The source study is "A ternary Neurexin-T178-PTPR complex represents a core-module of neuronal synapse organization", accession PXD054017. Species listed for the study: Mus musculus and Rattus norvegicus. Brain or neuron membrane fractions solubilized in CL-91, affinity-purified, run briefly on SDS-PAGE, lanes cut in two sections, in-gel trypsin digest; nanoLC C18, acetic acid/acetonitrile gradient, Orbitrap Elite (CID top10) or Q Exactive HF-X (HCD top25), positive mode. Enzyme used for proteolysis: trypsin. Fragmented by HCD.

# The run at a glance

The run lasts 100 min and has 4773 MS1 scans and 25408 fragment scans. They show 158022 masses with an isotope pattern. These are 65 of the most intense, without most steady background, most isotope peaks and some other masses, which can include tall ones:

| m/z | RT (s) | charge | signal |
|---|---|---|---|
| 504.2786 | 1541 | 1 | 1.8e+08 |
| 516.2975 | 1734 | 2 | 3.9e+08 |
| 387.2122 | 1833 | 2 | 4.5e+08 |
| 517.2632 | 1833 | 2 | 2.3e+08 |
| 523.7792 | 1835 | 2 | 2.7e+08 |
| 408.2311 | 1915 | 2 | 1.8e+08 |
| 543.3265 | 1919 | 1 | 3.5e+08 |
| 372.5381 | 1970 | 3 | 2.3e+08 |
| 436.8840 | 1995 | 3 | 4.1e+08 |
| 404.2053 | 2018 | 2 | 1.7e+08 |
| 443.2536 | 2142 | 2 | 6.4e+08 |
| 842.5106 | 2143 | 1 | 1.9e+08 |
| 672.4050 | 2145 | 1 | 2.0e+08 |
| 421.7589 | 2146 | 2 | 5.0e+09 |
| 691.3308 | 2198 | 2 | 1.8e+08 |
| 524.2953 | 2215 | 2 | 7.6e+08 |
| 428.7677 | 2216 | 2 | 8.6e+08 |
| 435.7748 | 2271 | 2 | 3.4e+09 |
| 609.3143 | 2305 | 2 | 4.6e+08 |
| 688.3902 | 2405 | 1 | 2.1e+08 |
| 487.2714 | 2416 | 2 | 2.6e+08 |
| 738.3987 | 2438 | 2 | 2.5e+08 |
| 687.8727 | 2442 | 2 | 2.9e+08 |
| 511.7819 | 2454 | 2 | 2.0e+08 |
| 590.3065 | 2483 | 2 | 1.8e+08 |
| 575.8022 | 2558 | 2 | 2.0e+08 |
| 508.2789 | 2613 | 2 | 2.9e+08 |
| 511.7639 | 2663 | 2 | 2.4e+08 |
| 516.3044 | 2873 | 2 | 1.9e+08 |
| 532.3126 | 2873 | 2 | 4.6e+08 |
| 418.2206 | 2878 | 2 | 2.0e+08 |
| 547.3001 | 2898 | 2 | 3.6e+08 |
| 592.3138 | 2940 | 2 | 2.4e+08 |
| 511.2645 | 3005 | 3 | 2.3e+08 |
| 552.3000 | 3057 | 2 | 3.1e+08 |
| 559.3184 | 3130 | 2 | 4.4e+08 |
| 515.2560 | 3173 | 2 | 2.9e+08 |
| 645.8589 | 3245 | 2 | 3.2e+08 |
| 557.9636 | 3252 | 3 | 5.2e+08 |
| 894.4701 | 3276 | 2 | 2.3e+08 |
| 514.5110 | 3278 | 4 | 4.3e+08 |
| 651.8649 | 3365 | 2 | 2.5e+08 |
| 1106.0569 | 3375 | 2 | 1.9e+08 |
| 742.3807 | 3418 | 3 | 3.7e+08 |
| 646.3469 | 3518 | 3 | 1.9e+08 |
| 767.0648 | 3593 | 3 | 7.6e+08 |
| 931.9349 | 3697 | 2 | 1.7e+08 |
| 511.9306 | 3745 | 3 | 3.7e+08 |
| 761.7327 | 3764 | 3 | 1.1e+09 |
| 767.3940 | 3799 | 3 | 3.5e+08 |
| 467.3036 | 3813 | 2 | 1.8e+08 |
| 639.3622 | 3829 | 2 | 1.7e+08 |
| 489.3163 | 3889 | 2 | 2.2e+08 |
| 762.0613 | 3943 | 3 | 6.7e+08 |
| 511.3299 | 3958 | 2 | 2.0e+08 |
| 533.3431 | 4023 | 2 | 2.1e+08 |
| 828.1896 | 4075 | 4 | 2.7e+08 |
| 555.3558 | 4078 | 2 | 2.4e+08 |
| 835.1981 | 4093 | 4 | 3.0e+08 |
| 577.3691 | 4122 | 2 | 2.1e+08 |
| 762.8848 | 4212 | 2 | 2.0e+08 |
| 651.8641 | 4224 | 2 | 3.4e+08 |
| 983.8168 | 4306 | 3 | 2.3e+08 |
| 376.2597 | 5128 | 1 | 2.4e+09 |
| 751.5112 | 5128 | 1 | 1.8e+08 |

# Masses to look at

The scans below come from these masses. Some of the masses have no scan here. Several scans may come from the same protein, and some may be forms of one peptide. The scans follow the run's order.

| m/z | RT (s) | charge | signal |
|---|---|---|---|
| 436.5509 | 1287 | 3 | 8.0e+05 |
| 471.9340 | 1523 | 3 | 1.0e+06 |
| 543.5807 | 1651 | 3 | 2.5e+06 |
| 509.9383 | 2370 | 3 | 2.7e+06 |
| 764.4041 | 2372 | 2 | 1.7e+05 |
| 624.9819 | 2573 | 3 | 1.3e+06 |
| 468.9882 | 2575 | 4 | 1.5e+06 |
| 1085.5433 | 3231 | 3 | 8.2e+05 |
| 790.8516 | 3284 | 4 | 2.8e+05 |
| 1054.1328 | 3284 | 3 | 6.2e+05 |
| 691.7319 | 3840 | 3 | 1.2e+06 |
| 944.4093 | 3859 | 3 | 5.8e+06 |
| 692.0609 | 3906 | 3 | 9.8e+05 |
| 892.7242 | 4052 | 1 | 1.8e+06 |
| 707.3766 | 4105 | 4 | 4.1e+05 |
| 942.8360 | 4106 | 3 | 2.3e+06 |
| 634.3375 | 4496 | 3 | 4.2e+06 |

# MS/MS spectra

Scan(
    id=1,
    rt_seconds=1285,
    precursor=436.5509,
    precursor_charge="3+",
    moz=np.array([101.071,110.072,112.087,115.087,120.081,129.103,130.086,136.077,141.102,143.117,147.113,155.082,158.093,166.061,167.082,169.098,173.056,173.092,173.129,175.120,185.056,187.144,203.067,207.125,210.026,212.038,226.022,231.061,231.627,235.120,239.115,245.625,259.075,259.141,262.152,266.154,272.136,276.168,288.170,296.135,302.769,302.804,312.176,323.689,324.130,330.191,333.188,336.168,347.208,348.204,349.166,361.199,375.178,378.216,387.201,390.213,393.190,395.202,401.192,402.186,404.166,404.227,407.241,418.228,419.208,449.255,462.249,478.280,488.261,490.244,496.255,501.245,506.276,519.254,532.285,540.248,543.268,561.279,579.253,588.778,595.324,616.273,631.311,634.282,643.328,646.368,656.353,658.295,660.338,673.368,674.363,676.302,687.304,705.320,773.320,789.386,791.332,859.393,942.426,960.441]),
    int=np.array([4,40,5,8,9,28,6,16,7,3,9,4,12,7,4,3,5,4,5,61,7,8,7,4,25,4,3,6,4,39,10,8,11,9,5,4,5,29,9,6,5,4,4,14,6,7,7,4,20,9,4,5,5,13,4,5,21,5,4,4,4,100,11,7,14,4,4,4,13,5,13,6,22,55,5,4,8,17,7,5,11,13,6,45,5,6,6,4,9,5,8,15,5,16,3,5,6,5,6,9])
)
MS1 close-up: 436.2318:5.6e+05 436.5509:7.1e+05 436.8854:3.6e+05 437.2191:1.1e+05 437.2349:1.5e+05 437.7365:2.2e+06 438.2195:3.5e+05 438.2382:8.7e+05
Best hit: LPHTGPADDGATR
Reliability: almost certain
Fragment ions: y(1) (175.120); y(2) (276.168); y(3) (347.208); y(4) (404.227); y(5) (519.254); y(6) (634.282); y(7) (705.320); y(9) (859.393); y(10) (960.441); b(3) (348.204); b(4) (449.255); b(5) (506.276); b(7) (674.363); b(8) (789.386); b(8)++ (395.202); y(1)-NH3 (158.093); y(2)-NH3 (259.141); y(4)-NH3 (387.201); y(5)-H2O (501.245); y(6)-H2O (616.273); y(7)-H2O (687.304); y(10)-H2O (942.426); y(11)-H2O++ (540.248); y(12)-H2O++ (588.778); b(3)-H2O (330.191); b(5)-H2O (488.261); b(7)-H2O (656.353); a(5) (478.280); a(7) (646.368); int. PA-CO (141.102); int. GP (155.082); int. PA (169.098); int. DG (173.056); int. AT (173.092); int. DD-CO (203.067); int. PH-CO (207.125); int. DD (231.061); int. PH (235.120); int. HT (239.115); int. HTG (296.135); int. PHT (336.168); int. PHTG (393.190); int. PHTGP (490.244); int. PHTGPA (561.279); imm H (110.072); imm R-NH3 (112.087)

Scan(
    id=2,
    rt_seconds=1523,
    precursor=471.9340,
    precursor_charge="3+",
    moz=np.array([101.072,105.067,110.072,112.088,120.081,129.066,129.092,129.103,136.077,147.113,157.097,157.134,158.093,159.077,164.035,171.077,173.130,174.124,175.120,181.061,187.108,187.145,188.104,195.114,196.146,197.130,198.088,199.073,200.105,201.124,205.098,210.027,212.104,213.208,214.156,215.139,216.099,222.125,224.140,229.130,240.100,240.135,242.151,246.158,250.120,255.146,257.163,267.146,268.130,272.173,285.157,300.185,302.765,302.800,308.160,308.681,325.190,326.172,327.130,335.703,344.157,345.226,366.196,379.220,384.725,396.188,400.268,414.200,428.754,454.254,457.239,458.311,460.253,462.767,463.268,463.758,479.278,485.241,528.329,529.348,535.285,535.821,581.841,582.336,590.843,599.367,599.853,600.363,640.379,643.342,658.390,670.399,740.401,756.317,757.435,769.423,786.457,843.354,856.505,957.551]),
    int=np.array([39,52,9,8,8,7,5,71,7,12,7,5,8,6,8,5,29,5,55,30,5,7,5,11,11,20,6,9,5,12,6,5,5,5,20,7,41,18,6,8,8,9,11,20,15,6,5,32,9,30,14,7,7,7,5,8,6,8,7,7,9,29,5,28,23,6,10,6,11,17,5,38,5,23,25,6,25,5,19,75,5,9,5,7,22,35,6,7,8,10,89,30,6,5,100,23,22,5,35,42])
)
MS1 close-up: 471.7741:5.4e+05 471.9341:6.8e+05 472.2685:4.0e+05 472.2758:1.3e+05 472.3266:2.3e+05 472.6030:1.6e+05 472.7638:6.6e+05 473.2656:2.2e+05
Best hit: no peptide assigned

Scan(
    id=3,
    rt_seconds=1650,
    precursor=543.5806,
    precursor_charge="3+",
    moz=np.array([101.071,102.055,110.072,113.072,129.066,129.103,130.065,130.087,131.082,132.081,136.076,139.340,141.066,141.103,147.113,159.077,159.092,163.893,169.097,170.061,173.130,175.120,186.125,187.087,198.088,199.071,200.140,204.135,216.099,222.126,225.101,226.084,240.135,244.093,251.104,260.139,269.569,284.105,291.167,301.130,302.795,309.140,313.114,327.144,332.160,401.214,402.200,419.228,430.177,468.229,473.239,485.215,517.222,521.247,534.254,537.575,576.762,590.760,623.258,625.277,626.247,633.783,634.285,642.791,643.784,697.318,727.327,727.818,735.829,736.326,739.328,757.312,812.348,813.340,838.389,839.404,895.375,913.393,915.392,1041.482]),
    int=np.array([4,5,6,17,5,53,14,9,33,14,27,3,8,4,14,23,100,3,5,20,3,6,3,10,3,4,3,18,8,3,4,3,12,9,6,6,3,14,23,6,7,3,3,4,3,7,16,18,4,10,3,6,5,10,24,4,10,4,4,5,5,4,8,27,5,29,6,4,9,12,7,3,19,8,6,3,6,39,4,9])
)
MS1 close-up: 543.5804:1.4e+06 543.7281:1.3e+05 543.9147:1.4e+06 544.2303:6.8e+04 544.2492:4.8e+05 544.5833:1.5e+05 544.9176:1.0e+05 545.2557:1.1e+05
Best hit: GTWNEKTDYDQSGK
Reliability: almost certain
Fragment ions: y(1) (147.113); y(2) (204.135); y(3) (291.167); y(4) (419.228); y(5) (534.254); y(6) (697.318); y(7) (812.348); y(8) (913.393); y(9) (1041.482); y(9)++ (521.247); y(11)++ (642.791); y(12)++ (735.829); b(2) (159.077); y(1)-H2O (129.103); y(1)-NH3 (130.087); y(2)-H2O (186.125); y(4)-H2O (401.214); y(4)-NH3 (402.200); y(5)-NH3 (517.222); y(8)-H2O (895.375); y(10)-H2O++ (576.762); y(11)-H2O++ (633.783); b(2)-H2O (141.066); b(3)-H2O (327.144); b(8)-NH3 (915.392); a(2) (131.082); p-H2O+++ (537.575); int. QS-H2O (198.088); int. QS (216.099); int. NE-H2O (226.084); int. NE (244.093); int. WN (301.130); int. WNE (430.177); int. NEKT (473.239); imm Q (101.071); imm E (102.055); imm Y (136.076); imm W (159.092); y(12)++ 13C (736.326)

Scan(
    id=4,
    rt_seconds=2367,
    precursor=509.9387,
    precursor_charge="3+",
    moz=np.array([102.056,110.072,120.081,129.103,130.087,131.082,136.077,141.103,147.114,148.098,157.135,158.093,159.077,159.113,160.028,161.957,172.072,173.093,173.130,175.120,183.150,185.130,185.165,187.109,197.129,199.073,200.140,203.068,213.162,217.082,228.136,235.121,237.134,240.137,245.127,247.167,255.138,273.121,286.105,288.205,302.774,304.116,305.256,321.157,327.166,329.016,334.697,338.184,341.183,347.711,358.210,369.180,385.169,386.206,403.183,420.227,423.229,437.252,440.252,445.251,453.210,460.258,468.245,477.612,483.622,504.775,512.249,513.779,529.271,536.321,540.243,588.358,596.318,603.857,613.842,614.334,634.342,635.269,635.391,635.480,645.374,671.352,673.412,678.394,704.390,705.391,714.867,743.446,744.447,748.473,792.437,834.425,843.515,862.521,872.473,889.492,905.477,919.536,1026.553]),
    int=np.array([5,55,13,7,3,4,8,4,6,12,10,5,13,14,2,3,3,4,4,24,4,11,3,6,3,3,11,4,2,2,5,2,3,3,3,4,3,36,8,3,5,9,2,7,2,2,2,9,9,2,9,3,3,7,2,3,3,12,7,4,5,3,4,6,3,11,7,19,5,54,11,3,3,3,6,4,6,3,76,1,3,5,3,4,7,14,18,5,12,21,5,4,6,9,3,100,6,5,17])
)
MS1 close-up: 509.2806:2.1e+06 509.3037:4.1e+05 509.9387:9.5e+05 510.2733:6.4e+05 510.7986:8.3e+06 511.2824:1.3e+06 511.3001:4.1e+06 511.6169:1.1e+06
Best hit: VSDTVHPNNYLIR
Reliability: almost certain
Fragment ions: y(1) (175.120); y(2) (288.205); y(5) (678.394); y(6) (792.437); y(7) (889.492); y(7)++ (445.251); y(8) (1026.553); y(8)++ (513.779); y(10)++ (613.842); y(11)++ (671.352); y(12)++ (714.867); b(2) (187.109); b(4) (403.183); y(1)-NH3 (158.093); y(7)-NH3 (872.473); b(4)-H2O (385.169); a(2) (159.113); int. SDT-H2O (286.105); int. SDT (304.116); int. TVH (338.184); int. DTVH (453.210); imm H (110.072); imm Y (136.077)

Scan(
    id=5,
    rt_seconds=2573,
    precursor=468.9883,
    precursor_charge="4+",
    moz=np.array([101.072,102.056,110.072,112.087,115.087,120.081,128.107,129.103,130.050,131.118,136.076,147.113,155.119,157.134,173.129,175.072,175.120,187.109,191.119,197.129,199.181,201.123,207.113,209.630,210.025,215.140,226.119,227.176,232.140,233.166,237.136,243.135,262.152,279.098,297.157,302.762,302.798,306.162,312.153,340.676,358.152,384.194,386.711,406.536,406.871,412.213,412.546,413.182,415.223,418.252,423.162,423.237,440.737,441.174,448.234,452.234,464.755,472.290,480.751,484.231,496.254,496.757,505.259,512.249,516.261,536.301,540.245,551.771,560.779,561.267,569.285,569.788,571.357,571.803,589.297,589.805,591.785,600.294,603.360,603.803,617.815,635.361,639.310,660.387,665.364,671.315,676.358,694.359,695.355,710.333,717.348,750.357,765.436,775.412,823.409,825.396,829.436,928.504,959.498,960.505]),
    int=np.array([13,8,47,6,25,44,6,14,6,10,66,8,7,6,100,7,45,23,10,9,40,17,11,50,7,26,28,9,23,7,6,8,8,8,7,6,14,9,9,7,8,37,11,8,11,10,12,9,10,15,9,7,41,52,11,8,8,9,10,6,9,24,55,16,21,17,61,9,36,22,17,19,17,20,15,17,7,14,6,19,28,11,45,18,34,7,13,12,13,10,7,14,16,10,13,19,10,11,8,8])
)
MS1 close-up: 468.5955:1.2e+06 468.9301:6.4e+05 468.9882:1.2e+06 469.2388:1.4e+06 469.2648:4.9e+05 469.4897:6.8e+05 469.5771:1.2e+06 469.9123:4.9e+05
Best hit: DSTHVVPQEISFDSRR
Reliability: almost certain
Fragment ions: y(1) (175.120); y(3) (418.252); y(3)++ (209.630); y(5)++ (340.676); y(6)++ (384.194); y(7)++ (440.737); y(8)++ (505.259); y(9)++ (569.285); y(10)++ (617.815); y(10)+++ (412.213); b(4) (441.174); b(5) (540.245); b(6) (639.310); y(4)-NH3 (516.261); y(6)-NH3 (750.357); y(8)-H2O++ (496.254); y(9)-NH3++ (560.779); b(4)-H2O (423.162); a(2) (175.072); a(4) (413.182); a(5) (512.249); imm Q (101.072); imm E (102.056); imm H (110.072); imm R-NH3 (112.087); imm F (120.081); y(10)+++ 13C (412.546); y(9)++ 13C (569.788)

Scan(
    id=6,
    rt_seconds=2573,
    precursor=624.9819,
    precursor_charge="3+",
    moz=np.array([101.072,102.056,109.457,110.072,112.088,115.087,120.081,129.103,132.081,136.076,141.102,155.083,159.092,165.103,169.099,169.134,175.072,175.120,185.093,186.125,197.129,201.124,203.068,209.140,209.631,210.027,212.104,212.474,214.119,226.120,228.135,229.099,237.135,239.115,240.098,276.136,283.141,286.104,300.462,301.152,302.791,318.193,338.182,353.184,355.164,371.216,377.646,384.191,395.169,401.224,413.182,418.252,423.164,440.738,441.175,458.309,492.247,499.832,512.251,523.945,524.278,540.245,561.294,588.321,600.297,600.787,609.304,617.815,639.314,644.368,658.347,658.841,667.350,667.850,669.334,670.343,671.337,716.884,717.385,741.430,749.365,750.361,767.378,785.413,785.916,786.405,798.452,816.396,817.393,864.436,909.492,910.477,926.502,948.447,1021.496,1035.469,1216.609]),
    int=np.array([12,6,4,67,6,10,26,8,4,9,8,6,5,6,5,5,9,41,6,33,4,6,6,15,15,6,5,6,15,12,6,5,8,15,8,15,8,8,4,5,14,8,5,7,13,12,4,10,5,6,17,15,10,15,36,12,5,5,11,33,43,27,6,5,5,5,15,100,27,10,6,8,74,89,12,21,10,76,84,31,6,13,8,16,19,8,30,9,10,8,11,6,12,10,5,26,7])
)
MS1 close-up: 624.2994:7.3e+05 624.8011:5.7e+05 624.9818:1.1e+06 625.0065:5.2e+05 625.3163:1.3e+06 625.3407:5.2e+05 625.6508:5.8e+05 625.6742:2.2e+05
Same neutral mass as scan 5, in a different charge state and at about the same time. Recurring here: scan 5's b(5), b(6), y(1), y(3), y(3)++, y(6)++, y(7)++ and y(10)++.
Best hit: DSTHVVPQEISFDSRR
Reliability: almost certain
Fragment ions: y(1) (175.120); y(3) (418.252); y(3)++ (209.631); y(6) (767.378); y(6)++ (384.191); y(7)++ (440.738); y(10)++ (617.815); y(11)++ (667.350); y(12)++ (716.884); y(13)++ (785.413); y(13)+++ (523.945); b(2) (203.068); b(4) (441.175); b(5) (540.245); b(6) (639.314); y(3)-NH3 (401.224); y(6)-H2O (749.365); y(6)-NH3 (750.361); y(10)-H2O (1216.609); y(10)-NH3++ (609.304); y(11)-H2O++ (658.347); y(11)-NH3++ (658.841); b(3)-H2O (286.104); b(4)-H2O (423.164); a(2) (175.072); a(4) (413.182); a(5) (512.251); int. VP-CO (169.134); int. VP (197.129); int. IS (201.124); int. HV-CO (209.140); int. PQ (226.120); int. HV (237.135); int. TH (239.115); int. THV (338.182); int. PQE (355.164); imm Q (101.072); imm E (102.056); imm H (110.072); imm R-NH3 (112.088); imm F (120.081); y(13)+++ 13C (524.278); y(11)++ 13C (667.850); y(12)++ 13C (717.385); y(13)++ 13C (785.916)

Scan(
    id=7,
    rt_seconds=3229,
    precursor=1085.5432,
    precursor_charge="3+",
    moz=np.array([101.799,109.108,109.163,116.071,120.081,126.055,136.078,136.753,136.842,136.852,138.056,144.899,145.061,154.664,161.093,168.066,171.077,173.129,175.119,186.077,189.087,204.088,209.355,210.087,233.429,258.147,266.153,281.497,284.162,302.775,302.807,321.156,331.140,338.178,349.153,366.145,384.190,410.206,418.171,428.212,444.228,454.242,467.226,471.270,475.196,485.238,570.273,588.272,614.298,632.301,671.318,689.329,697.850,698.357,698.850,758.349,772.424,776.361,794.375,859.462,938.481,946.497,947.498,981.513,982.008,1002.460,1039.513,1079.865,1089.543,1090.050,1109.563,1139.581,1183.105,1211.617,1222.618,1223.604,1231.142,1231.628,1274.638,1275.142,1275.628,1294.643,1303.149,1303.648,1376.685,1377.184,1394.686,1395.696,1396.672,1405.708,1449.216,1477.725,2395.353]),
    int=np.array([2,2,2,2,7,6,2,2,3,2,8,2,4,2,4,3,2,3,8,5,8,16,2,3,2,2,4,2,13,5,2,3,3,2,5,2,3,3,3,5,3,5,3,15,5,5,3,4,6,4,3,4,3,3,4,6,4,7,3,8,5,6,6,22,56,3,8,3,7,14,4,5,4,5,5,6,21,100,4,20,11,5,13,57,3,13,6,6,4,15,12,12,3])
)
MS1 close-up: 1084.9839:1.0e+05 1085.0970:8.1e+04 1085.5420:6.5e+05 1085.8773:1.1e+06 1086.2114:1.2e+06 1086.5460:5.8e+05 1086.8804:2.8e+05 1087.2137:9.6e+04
Best hit: TSLGSGFGSPSVTDSRPLNPSTYSSSTLPAQR
Reliability: highly likely
Fragment ions: y(1) (175.119); y(4) (471.270); y(7) (772.424); y(8) (859.462); y(9) (946.497); y(10) (1109.563); y(13) (1394.686); y(13)++ (697.850); y(18)++ (981.513); y(20)++ (1089.543); y(24)++ (1274.638); y(25)++ (1303.149); y(26)++ (1376.685); b(2) (189.087); b(9) (794.375); y(4)-NH3 (454.242); y(23)-NH3++ (1222.618); y(25)-NH3++ (1294.643); y(27)-NH3++ (1396.672); b(2)-H2O (171.077); b(3)-H2O (284.162); b(5)-H2O (428.212); b(6)-H2O (485.238); b(7)-H2O (632.301); b(8)-H2O (689.329); b(9)-H2O (776.361); a(2) (161.093); p-NH3+++ (1079.865); int. SLG (258.147); int. GSGF (349.153); imm F (120.081); imm Y (136.078); y(13)++ 13C (698.357); y(9) 13C (947.498); y(20)++ 13C (1090.050); y(13) 13C (1395.696)

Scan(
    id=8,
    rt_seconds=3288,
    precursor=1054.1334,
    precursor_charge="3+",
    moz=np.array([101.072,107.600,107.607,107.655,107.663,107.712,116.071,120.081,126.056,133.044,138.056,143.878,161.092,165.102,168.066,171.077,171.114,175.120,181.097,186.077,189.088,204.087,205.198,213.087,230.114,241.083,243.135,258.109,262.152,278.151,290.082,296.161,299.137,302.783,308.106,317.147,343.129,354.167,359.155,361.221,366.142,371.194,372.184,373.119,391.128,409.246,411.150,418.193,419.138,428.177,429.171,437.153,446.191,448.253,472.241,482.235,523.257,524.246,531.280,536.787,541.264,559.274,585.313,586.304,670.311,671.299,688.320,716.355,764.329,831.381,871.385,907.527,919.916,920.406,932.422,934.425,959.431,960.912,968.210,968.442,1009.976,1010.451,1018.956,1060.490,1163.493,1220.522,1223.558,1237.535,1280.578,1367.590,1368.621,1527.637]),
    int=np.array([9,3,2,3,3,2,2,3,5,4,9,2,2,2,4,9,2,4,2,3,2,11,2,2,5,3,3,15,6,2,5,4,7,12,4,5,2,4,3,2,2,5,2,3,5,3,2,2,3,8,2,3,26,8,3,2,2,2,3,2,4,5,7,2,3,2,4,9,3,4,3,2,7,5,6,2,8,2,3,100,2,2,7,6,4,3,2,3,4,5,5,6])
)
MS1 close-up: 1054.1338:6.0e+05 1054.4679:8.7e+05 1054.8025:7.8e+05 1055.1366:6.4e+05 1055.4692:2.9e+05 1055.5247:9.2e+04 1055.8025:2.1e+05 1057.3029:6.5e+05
Best hit: STQEIEFC[Carbamidomethyl]ETPPTLC[Carbamidomethyl]SGYQTDMHSVSR
Reliability: almost certain
Fragment ions: y(1) (175.120); y(2) (262.152); y(3) (361.221); y(4) (448.253); y(5) (585.313); y(6) (716.355); y(7) (831.381); y(8) (932.422); y(9) (1060.490); y(10) (1223.558); y(11) (1280.578); y(13) (1527.637); y(13)++ (764.329); y(15)++ (871.385); y(16)++ (919.916); y(17)++ (968.442); y(18)++ (1018.956); y(20)++ (1163.493); b(2) (189.088); b(3) (317.147); b(4) (446.191); b(5) (559.274); b(6) (688.320); y(17)-H2O++ (959.431); y(18)-NH3++ (1010.451); b(2)-H2O (171.077); b(3)-H2O (299.137); b(4)-H2O (428.177); b(5)-H2O (541.264); b(6)-H2O (670.311); b(6)-NH3 (671.299); a(2) (161.092); a(4) (418.193); a(5) (531.280); int. TQ (230.114); int. EI (243.135); int. QE (258.109); int. TPP-H2O (278.151); int. C[Carbamidomethyl]E (290.082); int. TPP (296.161); int. FC[Carbamidomethyl] (308.106); int. TQE (359.155); int. QEI (371.194); int. C[Carbamidomethyl]ET-H2O (373.119); int. C[Carbamidomethyl]ET (391.128); int. PPTL (409.246); int. EFC[Carbamidomethyl]-H2O (419.138); int. EFC[Carbamidomethyl] (437.153); int. TQEI (472.241); imm Q (101.072); imm F (120.081); imm C(cam) (133.044)

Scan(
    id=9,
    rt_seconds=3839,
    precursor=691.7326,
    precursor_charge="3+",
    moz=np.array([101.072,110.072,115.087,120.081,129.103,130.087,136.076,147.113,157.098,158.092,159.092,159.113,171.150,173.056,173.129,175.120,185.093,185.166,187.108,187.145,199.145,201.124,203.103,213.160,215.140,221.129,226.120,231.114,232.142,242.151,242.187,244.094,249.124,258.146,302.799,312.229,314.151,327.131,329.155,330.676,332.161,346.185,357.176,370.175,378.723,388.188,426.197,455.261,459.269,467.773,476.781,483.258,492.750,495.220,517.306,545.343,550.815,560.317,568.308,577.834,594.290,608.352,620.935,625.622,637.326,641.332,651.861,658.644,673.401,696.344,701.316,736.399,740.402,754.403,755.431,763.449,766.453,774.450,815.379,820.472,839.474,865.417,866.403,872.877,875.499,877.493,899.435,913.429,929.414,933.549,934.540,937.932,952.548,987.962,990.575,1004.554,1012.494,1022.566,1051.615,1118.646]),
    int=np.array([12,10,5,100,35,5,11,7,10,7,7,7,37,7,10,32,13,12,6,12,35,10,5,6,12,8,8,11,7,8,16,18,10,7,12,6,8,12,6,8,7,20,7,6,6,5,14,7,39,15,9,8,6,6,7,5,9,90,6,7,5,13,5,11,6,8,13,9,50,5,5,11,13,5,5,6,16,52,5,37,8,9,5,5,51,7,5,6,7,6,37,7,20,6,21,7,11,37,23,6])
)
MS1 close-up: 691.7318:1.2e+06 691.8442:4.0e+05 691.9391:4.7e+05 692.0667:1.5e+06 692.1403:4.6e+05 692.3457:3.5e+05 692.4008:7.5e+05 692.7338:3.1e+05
Best hit: VVLKPNDVSVFTTLTINGR
Reliability: almost certain
Fragment ions: y(1) (175.120); y(2) (232.142); y(3) (346.185); y(4) (459.269); y(5) (560.317); y(6) (673.401); y(7) (774.450); y(8) (875.499); y(9) (1022.566); b(2) (199.145); b(3) (312.229); b(7) (766.453); b(9) (952.548); b(9)++ (476.781); b(10) (1051.615); y(1)-NH3 (158.092); y(3)-NH3 (329.155); y(7)-H2O++ (378.723); y(9)-H2O (1004.554); b(9)-H2O (934.540); b(9)-H2O++ (467.773); b(10)-H2O++ (517.306); a(2) (171.150); int. VS-CO (159.113); int. TT-H2O (185.093); int. VL-CO (185.166); int. VS (187.108); int. TL-CO (187.145); int. TT (203.103); int. VL (213.160); int. TL (215.140); int. FT-CO (221.129); int. FT-H2O (231.114); int. LK (242.187); int. FT (249.124); int. PND (327.131); int. PNDV (426.197); imm F (120.081)

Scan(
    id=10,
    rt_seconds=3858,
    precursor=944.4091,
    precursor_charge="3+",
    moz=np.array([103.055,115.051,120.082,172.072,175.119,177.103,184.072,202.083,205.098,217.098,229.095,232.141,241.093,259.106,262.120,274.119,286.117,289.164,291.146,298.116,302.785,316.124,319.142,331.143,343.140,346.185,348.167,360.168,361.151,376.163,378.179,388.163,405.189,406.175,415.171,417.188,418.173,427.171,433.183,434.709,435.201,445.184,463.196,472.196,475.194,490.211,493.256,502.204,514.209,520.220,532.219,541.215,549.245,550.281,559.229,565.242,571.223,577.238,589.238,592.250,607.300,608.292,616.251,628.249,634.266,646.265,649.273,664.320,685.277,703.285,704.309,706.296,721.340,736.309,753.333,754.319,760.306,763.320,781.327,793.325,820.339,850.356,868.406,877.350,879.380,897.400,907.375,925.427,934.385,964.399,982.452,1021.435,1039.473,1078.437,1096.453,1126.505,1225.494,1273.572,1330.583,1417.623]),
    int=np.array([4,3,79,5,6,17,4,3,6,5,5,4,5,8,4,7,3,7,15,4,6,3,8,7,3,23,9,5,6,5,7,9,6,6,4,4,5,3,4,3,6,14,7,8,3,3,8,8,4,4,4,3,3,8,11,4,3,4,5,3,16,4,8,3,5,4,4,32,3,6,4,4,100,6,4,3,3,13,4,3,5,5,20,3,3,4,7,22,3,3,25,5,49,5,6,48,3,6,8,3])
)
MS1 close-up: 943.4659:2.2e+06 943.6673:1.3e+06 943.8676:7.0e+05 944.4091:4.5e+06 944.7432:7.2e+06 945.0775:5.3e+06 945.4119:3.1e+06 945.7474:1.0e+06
Best hit: [Carbamidomethyl]-GFGGGSGFGGGSGFGGGSGFGGGSGFGGGGFGGGR
Reliability: about even
Fragment ions: y(1) (175.119); y(2) (232.141); y(3) (289.164); y(4) (346.185); y(5) (493.256); y(6) (550.281); y(7) (607.300); y(8) (664.320); y(9) (721.340); y(10) (868.406); y(10)++ (434.709); y(11) (925.427); y(14) (1126.505); y(16) (1330.583); b(1) (115.051); b(2) (262.120); b(3) (319.142); b(4) (376.163); b(5) (433.183); b(6) (520.220); b(7) (577.238); b(9) (781.327); y(9)-NH3 (704.309); b(5)-H2O (415.171); b(6)-H2O (502.204); b(7)-H2O (559.229); b(8)-H2O (706.296); b(9)-H2O (763.320); b(10)-H2O (820.339); b(11)-H2O (877.350); b(12)-H2O (964.399); b(15)-H2O (1225.494); a(3) (291.146); a(4) (348.167); a(5) (405.189); a(7) (549.245); a(9) (753.333); int. GGG (172.072); int. FG-CO (177.103); int. GGS-H2O (184.072); int. GGS (202.083); int. FG (205.098); int. GGGG (229.095); int. GGGS (259.106); imm F (120.082)

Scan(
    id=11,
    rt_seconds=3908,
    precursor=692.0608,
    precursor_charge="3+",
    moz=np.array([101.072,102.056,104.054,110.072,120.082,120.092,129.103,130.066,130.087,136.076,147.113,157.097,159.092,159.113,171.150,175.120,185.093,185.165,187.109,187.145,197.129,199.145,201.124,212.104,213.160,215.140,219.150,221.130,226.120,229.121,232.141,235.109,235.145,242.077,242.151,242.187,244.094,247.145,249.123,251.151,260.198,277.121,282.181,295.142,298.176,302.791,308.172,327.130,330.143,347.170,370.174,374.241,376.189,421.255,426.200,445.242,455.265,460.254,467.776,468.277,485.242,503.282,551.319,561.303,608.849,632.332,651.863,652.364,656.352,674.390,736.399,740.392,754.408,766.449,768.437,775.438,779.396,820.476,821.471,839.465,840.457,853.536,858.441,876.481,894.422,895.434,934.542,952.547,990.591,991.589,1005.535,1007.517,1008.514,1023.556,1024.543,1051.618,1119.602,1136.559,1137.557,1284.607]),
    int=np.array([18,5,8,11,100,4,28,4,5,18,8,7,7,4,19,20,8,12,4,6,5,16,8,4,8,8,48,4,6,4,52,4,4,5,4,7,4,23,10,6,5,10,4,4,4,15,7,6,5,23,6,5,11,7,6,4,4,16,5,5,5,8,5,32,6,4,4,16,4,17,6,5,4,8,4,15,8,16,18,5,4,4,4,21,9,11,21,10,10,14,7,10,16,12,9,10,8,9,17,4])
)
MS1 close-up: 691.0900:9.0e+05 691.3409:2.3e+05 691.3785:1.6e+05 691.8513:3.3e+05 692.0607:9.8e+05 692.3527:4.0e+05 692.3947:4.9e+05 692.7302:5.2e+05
Relative to scan 9, the neutral mass is about 0.98 Da heavier. Shared peaks include scan 9's b(2), b(7), b(9), b(10), y(1) and y(2). Shifted by that mass: that scan's y(3) to 347.170, y(4) to 460.254, y(5) to 561.303, y(6) to 674.390, y(7) to 775.438.
Best hit: VVLKPNDVSVFTTLTIN[Deamidated]GR
Reliability: almost certain
Fragment ions: y(1) (175.120); y(2) (232.141); y(3) (347.170); y(4) (460.254); y(5) (561.303); y(6) (674.390); y(7) (775.438); y(8) (876.481); y(9) (1023.556); b(2) (199.145); b(7) (766.449); b(9) (952.547); b(10) (1051.618); y(3)-NH3 (330.143); y(9)-H2O (1005.535); y(9)-H2O++ (503.282); b(9)-H2O (934.542); b(9)-H2O++ (467.776); a(2) (171.150); int. PND (327.130); int. PNDV (426.200); imm F (120.082); b(9)-H2O++ 13C (468.277)

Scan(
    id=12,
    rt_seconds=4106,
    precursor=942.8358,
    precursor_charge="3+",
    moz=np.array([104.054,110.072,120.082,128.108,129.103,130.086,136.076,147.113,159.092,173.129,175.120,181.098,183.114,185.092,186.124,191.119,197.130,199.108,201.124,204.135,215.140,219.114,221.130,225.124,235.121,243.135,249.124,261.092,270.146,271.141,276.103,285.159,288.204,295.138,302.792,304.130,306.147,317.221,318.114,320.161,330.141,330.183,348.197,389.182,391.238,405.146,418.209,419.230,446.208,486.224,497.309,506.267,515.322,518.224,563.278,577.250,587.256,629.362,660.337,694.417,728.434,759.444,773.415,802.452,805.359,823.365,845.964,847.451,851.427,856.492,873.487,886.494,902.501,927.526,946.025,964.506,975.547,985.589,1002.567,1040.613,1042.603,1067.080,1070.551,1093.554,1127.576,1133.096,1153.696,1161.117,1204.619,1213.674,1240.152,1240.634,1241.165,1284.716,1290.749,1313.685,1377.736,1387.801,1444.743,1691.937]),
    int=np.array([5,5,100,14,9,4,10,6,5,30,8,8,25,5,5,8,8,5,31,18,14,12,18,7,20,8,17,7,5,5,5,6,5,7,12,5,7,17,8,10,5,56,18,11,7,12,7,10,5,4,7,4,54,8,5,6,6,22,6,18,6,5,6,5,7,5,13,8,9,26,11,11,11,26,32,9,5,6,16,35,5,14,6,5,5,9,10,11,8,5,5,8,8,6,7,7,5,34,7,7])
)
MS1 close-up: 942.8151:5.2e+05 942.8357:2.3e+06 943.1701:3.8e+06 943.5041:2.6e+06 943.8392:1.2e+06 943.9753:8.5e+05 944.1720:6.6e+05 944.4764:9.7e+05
Best hit: VTFASGMEISLSSEPHILAGAVNPTLGK
Reliability: almost certain
Fragment ions: y(1) (147.113); y(2) (204.135); y(3) (317.221); y(5) (515.322); y(6) (629.362); y(7) (728.434); y(9) (856.492); y(10) (927.526); y(11) (1040.613); y(12) (1153.696); y(13) (1290.749); y(14) (1387.801); y(14)++ (694.417); y(16)++ (802.452); y(17)++ (845.964); y(18)++ (902.501); y(19)++ (946.025); y(20)++ (1002.567); y(21)++ (1067.080); y(23)++ (1161.117); y(24)++ (1204.619); y(25)++ (1240.152); y(26)++ (1313.685); b(2) (201.124); b(3) (348.197); b(4) (419.230); b(5) (506.267); b(6) (563.278); b(8) (823.365); y(1)-H2O (129.103); y(1)-NH3 (130.086); y(2)-H2O (186.124); y(5)-H2O (497.309); y(8)-H2O++ (391.238); b(2)-H2O (183.114); b(3)-H2O (330.183); b(8)-H2O (805.359); a(2) (173.129); int. PT-H2O (181.098); int. FA-CO (191.119); int. TL-H2O (197.130); int. PT (199.108); int. TL (215.140); int. FA (219.114); int. TF-CO (221.130); int. EI-H2O (225.124); int. PH (235.121); int. EI (243.135); int. TF (249.124); int. ME (261.092); int. SGM (276.103); int. AVN (285.159); int. FAS (306.147); int. GME (318.114); int. TFA (320.161); int. SGME (405.146); imm M (104.054); imm H (110.072); imm F (120.082)

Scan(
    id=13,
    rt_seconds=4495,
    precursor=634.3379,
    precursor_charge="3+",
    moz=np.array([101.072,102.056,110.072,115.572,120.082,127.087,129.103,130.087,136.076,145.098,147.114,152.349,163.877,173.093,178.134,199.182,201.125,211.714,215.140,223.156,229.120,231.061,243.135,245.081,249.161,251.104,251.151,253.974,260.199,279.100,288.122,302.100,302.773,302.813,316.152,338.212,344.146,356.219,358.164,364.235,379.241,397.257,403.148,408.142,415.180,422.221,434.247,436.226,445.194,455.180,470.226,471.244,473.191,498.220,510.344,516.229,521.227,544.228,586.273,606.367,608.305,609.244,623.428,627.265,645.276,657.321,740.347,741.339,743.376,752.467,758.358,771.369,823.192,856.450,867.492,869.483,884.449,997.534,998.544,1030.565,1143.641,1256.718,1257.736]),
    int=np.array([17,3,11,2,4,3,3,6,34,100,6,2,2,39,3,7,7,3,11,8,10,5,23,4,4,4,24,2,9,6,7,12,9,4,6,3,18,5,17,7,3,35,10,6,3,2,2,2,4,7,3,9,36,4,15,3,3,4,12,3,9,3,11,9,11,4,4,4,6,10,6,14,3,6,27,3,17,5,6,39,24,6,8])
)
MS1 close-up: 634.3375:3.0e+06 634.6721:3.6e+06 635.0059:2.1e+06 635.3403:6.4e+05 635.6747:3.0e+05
Best hit: TADDLEIIYDELLHIK
Reliability: almost certain
Fragment ions: y(1) (147.114); y(2) (260.199); y(3) (397.257); y(4) (510.344); y(5) (623.428); y(6) (752.467); y(7) (867.492); y(7)++ (434.247); y(8) (1030.565); y(9) (1143.641); y(10) (1256.718); b(2) (173.093); b(3) (288.122); b(4) (403.148); b(5) (516.229); b(6) (645.276); b(7) (758.358); y(1)-H2O (129.103); y(1)-NH3 (130.087); y(14)-NH3++ (856.450); b(5)-H2O (498.220); b(6)-H2O (627.265); b(7)-H2O (740.347); a(2) (145.098); int. DL-CO (201.125); int. LE-CO (215.140); int. LH-CO (223.156); int. DL (229.120); int. DD (231.061); int. LE (243.135); int. YD-CO (251.104); int. LH (251.151); int. YD (279.100); int. ADD (302.100); int. DDL (344.146); int. LEI (356.219); int. DLE (358.164); int. LLH (364.235); int. YDE (408.142); int. DLEI (471.244); int. DDLE (473.191); int. IYDE (521.227); imm E (102.056); imm H (110.072); imm Y (136.076)

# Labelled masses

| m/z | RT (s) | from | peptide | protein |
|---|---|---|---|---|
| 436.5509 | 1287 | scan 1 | LPHTGPADDGATR | Pkp4 |
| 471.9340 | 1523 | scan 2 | unassigned | - |
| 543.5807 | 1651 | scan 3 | GTWNEKTDYDQSGK | Tenm1 |
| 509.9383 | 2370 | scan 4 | VSDTVHPNNYLIR | Pkp4 |
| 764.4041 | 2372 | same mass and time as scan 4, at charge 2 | VSDTVHPNNYLIR | Pkp4 |
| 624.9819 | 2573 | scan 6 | DSTHVVPQEISFDSRR | Tenm1 |
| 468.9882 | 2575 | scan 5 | DSTHVVPQEISFDSRR | Tenm1 |
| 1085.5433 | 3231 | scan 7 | TSLGSGFGSPSVTDSRPLNPSTYSSSTLPAQR | Pkp4 |
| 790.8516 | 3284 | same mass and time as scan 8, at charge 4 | STQEIEFC[Carbamidomethyl]ETPPTLC[Carbamidomethyl]SGYQTDMHSVSR | Tenm1 |
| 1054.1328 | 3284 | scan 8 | STQEIEFC[Carbamidomethyl]ETPPTLC[Carbamidomethyl]SGYQTDMHSVSR | Tenm1 |
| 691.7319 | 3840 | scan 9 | VVLKPNDVSVFTTLTINGR | Rapgef4 |
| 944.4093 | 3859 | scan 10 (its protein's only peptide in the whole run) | [Carbamidomethyl]-GFGGGSGFGGGSGFGGGSGFGGGSGFGGGGFGGGR (only a guess) | Krt2 (or a close relative), if the peptide is right (rests on one peptide) |
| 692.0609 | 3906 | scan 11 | VVLKPNDVSVFTTLTIN[Deamidated]GR | Rapgef4 |
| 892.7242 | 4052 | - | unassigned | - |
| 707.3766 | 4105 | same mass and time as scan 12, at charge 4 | VTFASGMEISLSSEPHILAGAVNPTLGK | Tenm1 |
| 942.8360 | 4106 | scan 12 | VTFASGMEISLSSEPHILAGAVNPTLGK | Tenm1 |
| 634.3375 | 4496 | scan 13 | TADDLEIIYDELLHIK | Rapgef4 |

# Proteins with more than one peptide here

- Scans 1, 4 and 7: 3 peptides of Plakophilin 4 (Pkp4, F1M2K6, Rattus norvegicus). These scans cover residues 63-75, 194-225 and 452-464 of its 1146 residues.
- Scans 3, 5, 6, 8 and 12: 4 peptides of Teneurin transmembrane protein 1 (Tenm1, A0ABK0LR19, Rattus norvegicus). These scans cover residues 70-96, 869-884, 1764-1791 and 1893-1906 of its 2761 residues.
- Scans 9, 11 and 13: 2 peptides of Rap guanine nucleotide exchange factor 4 (Rapgef4, D3KR63, Rattus norvegicus). These scans cover residues 340-355 and 721-739 of its 1011 residues.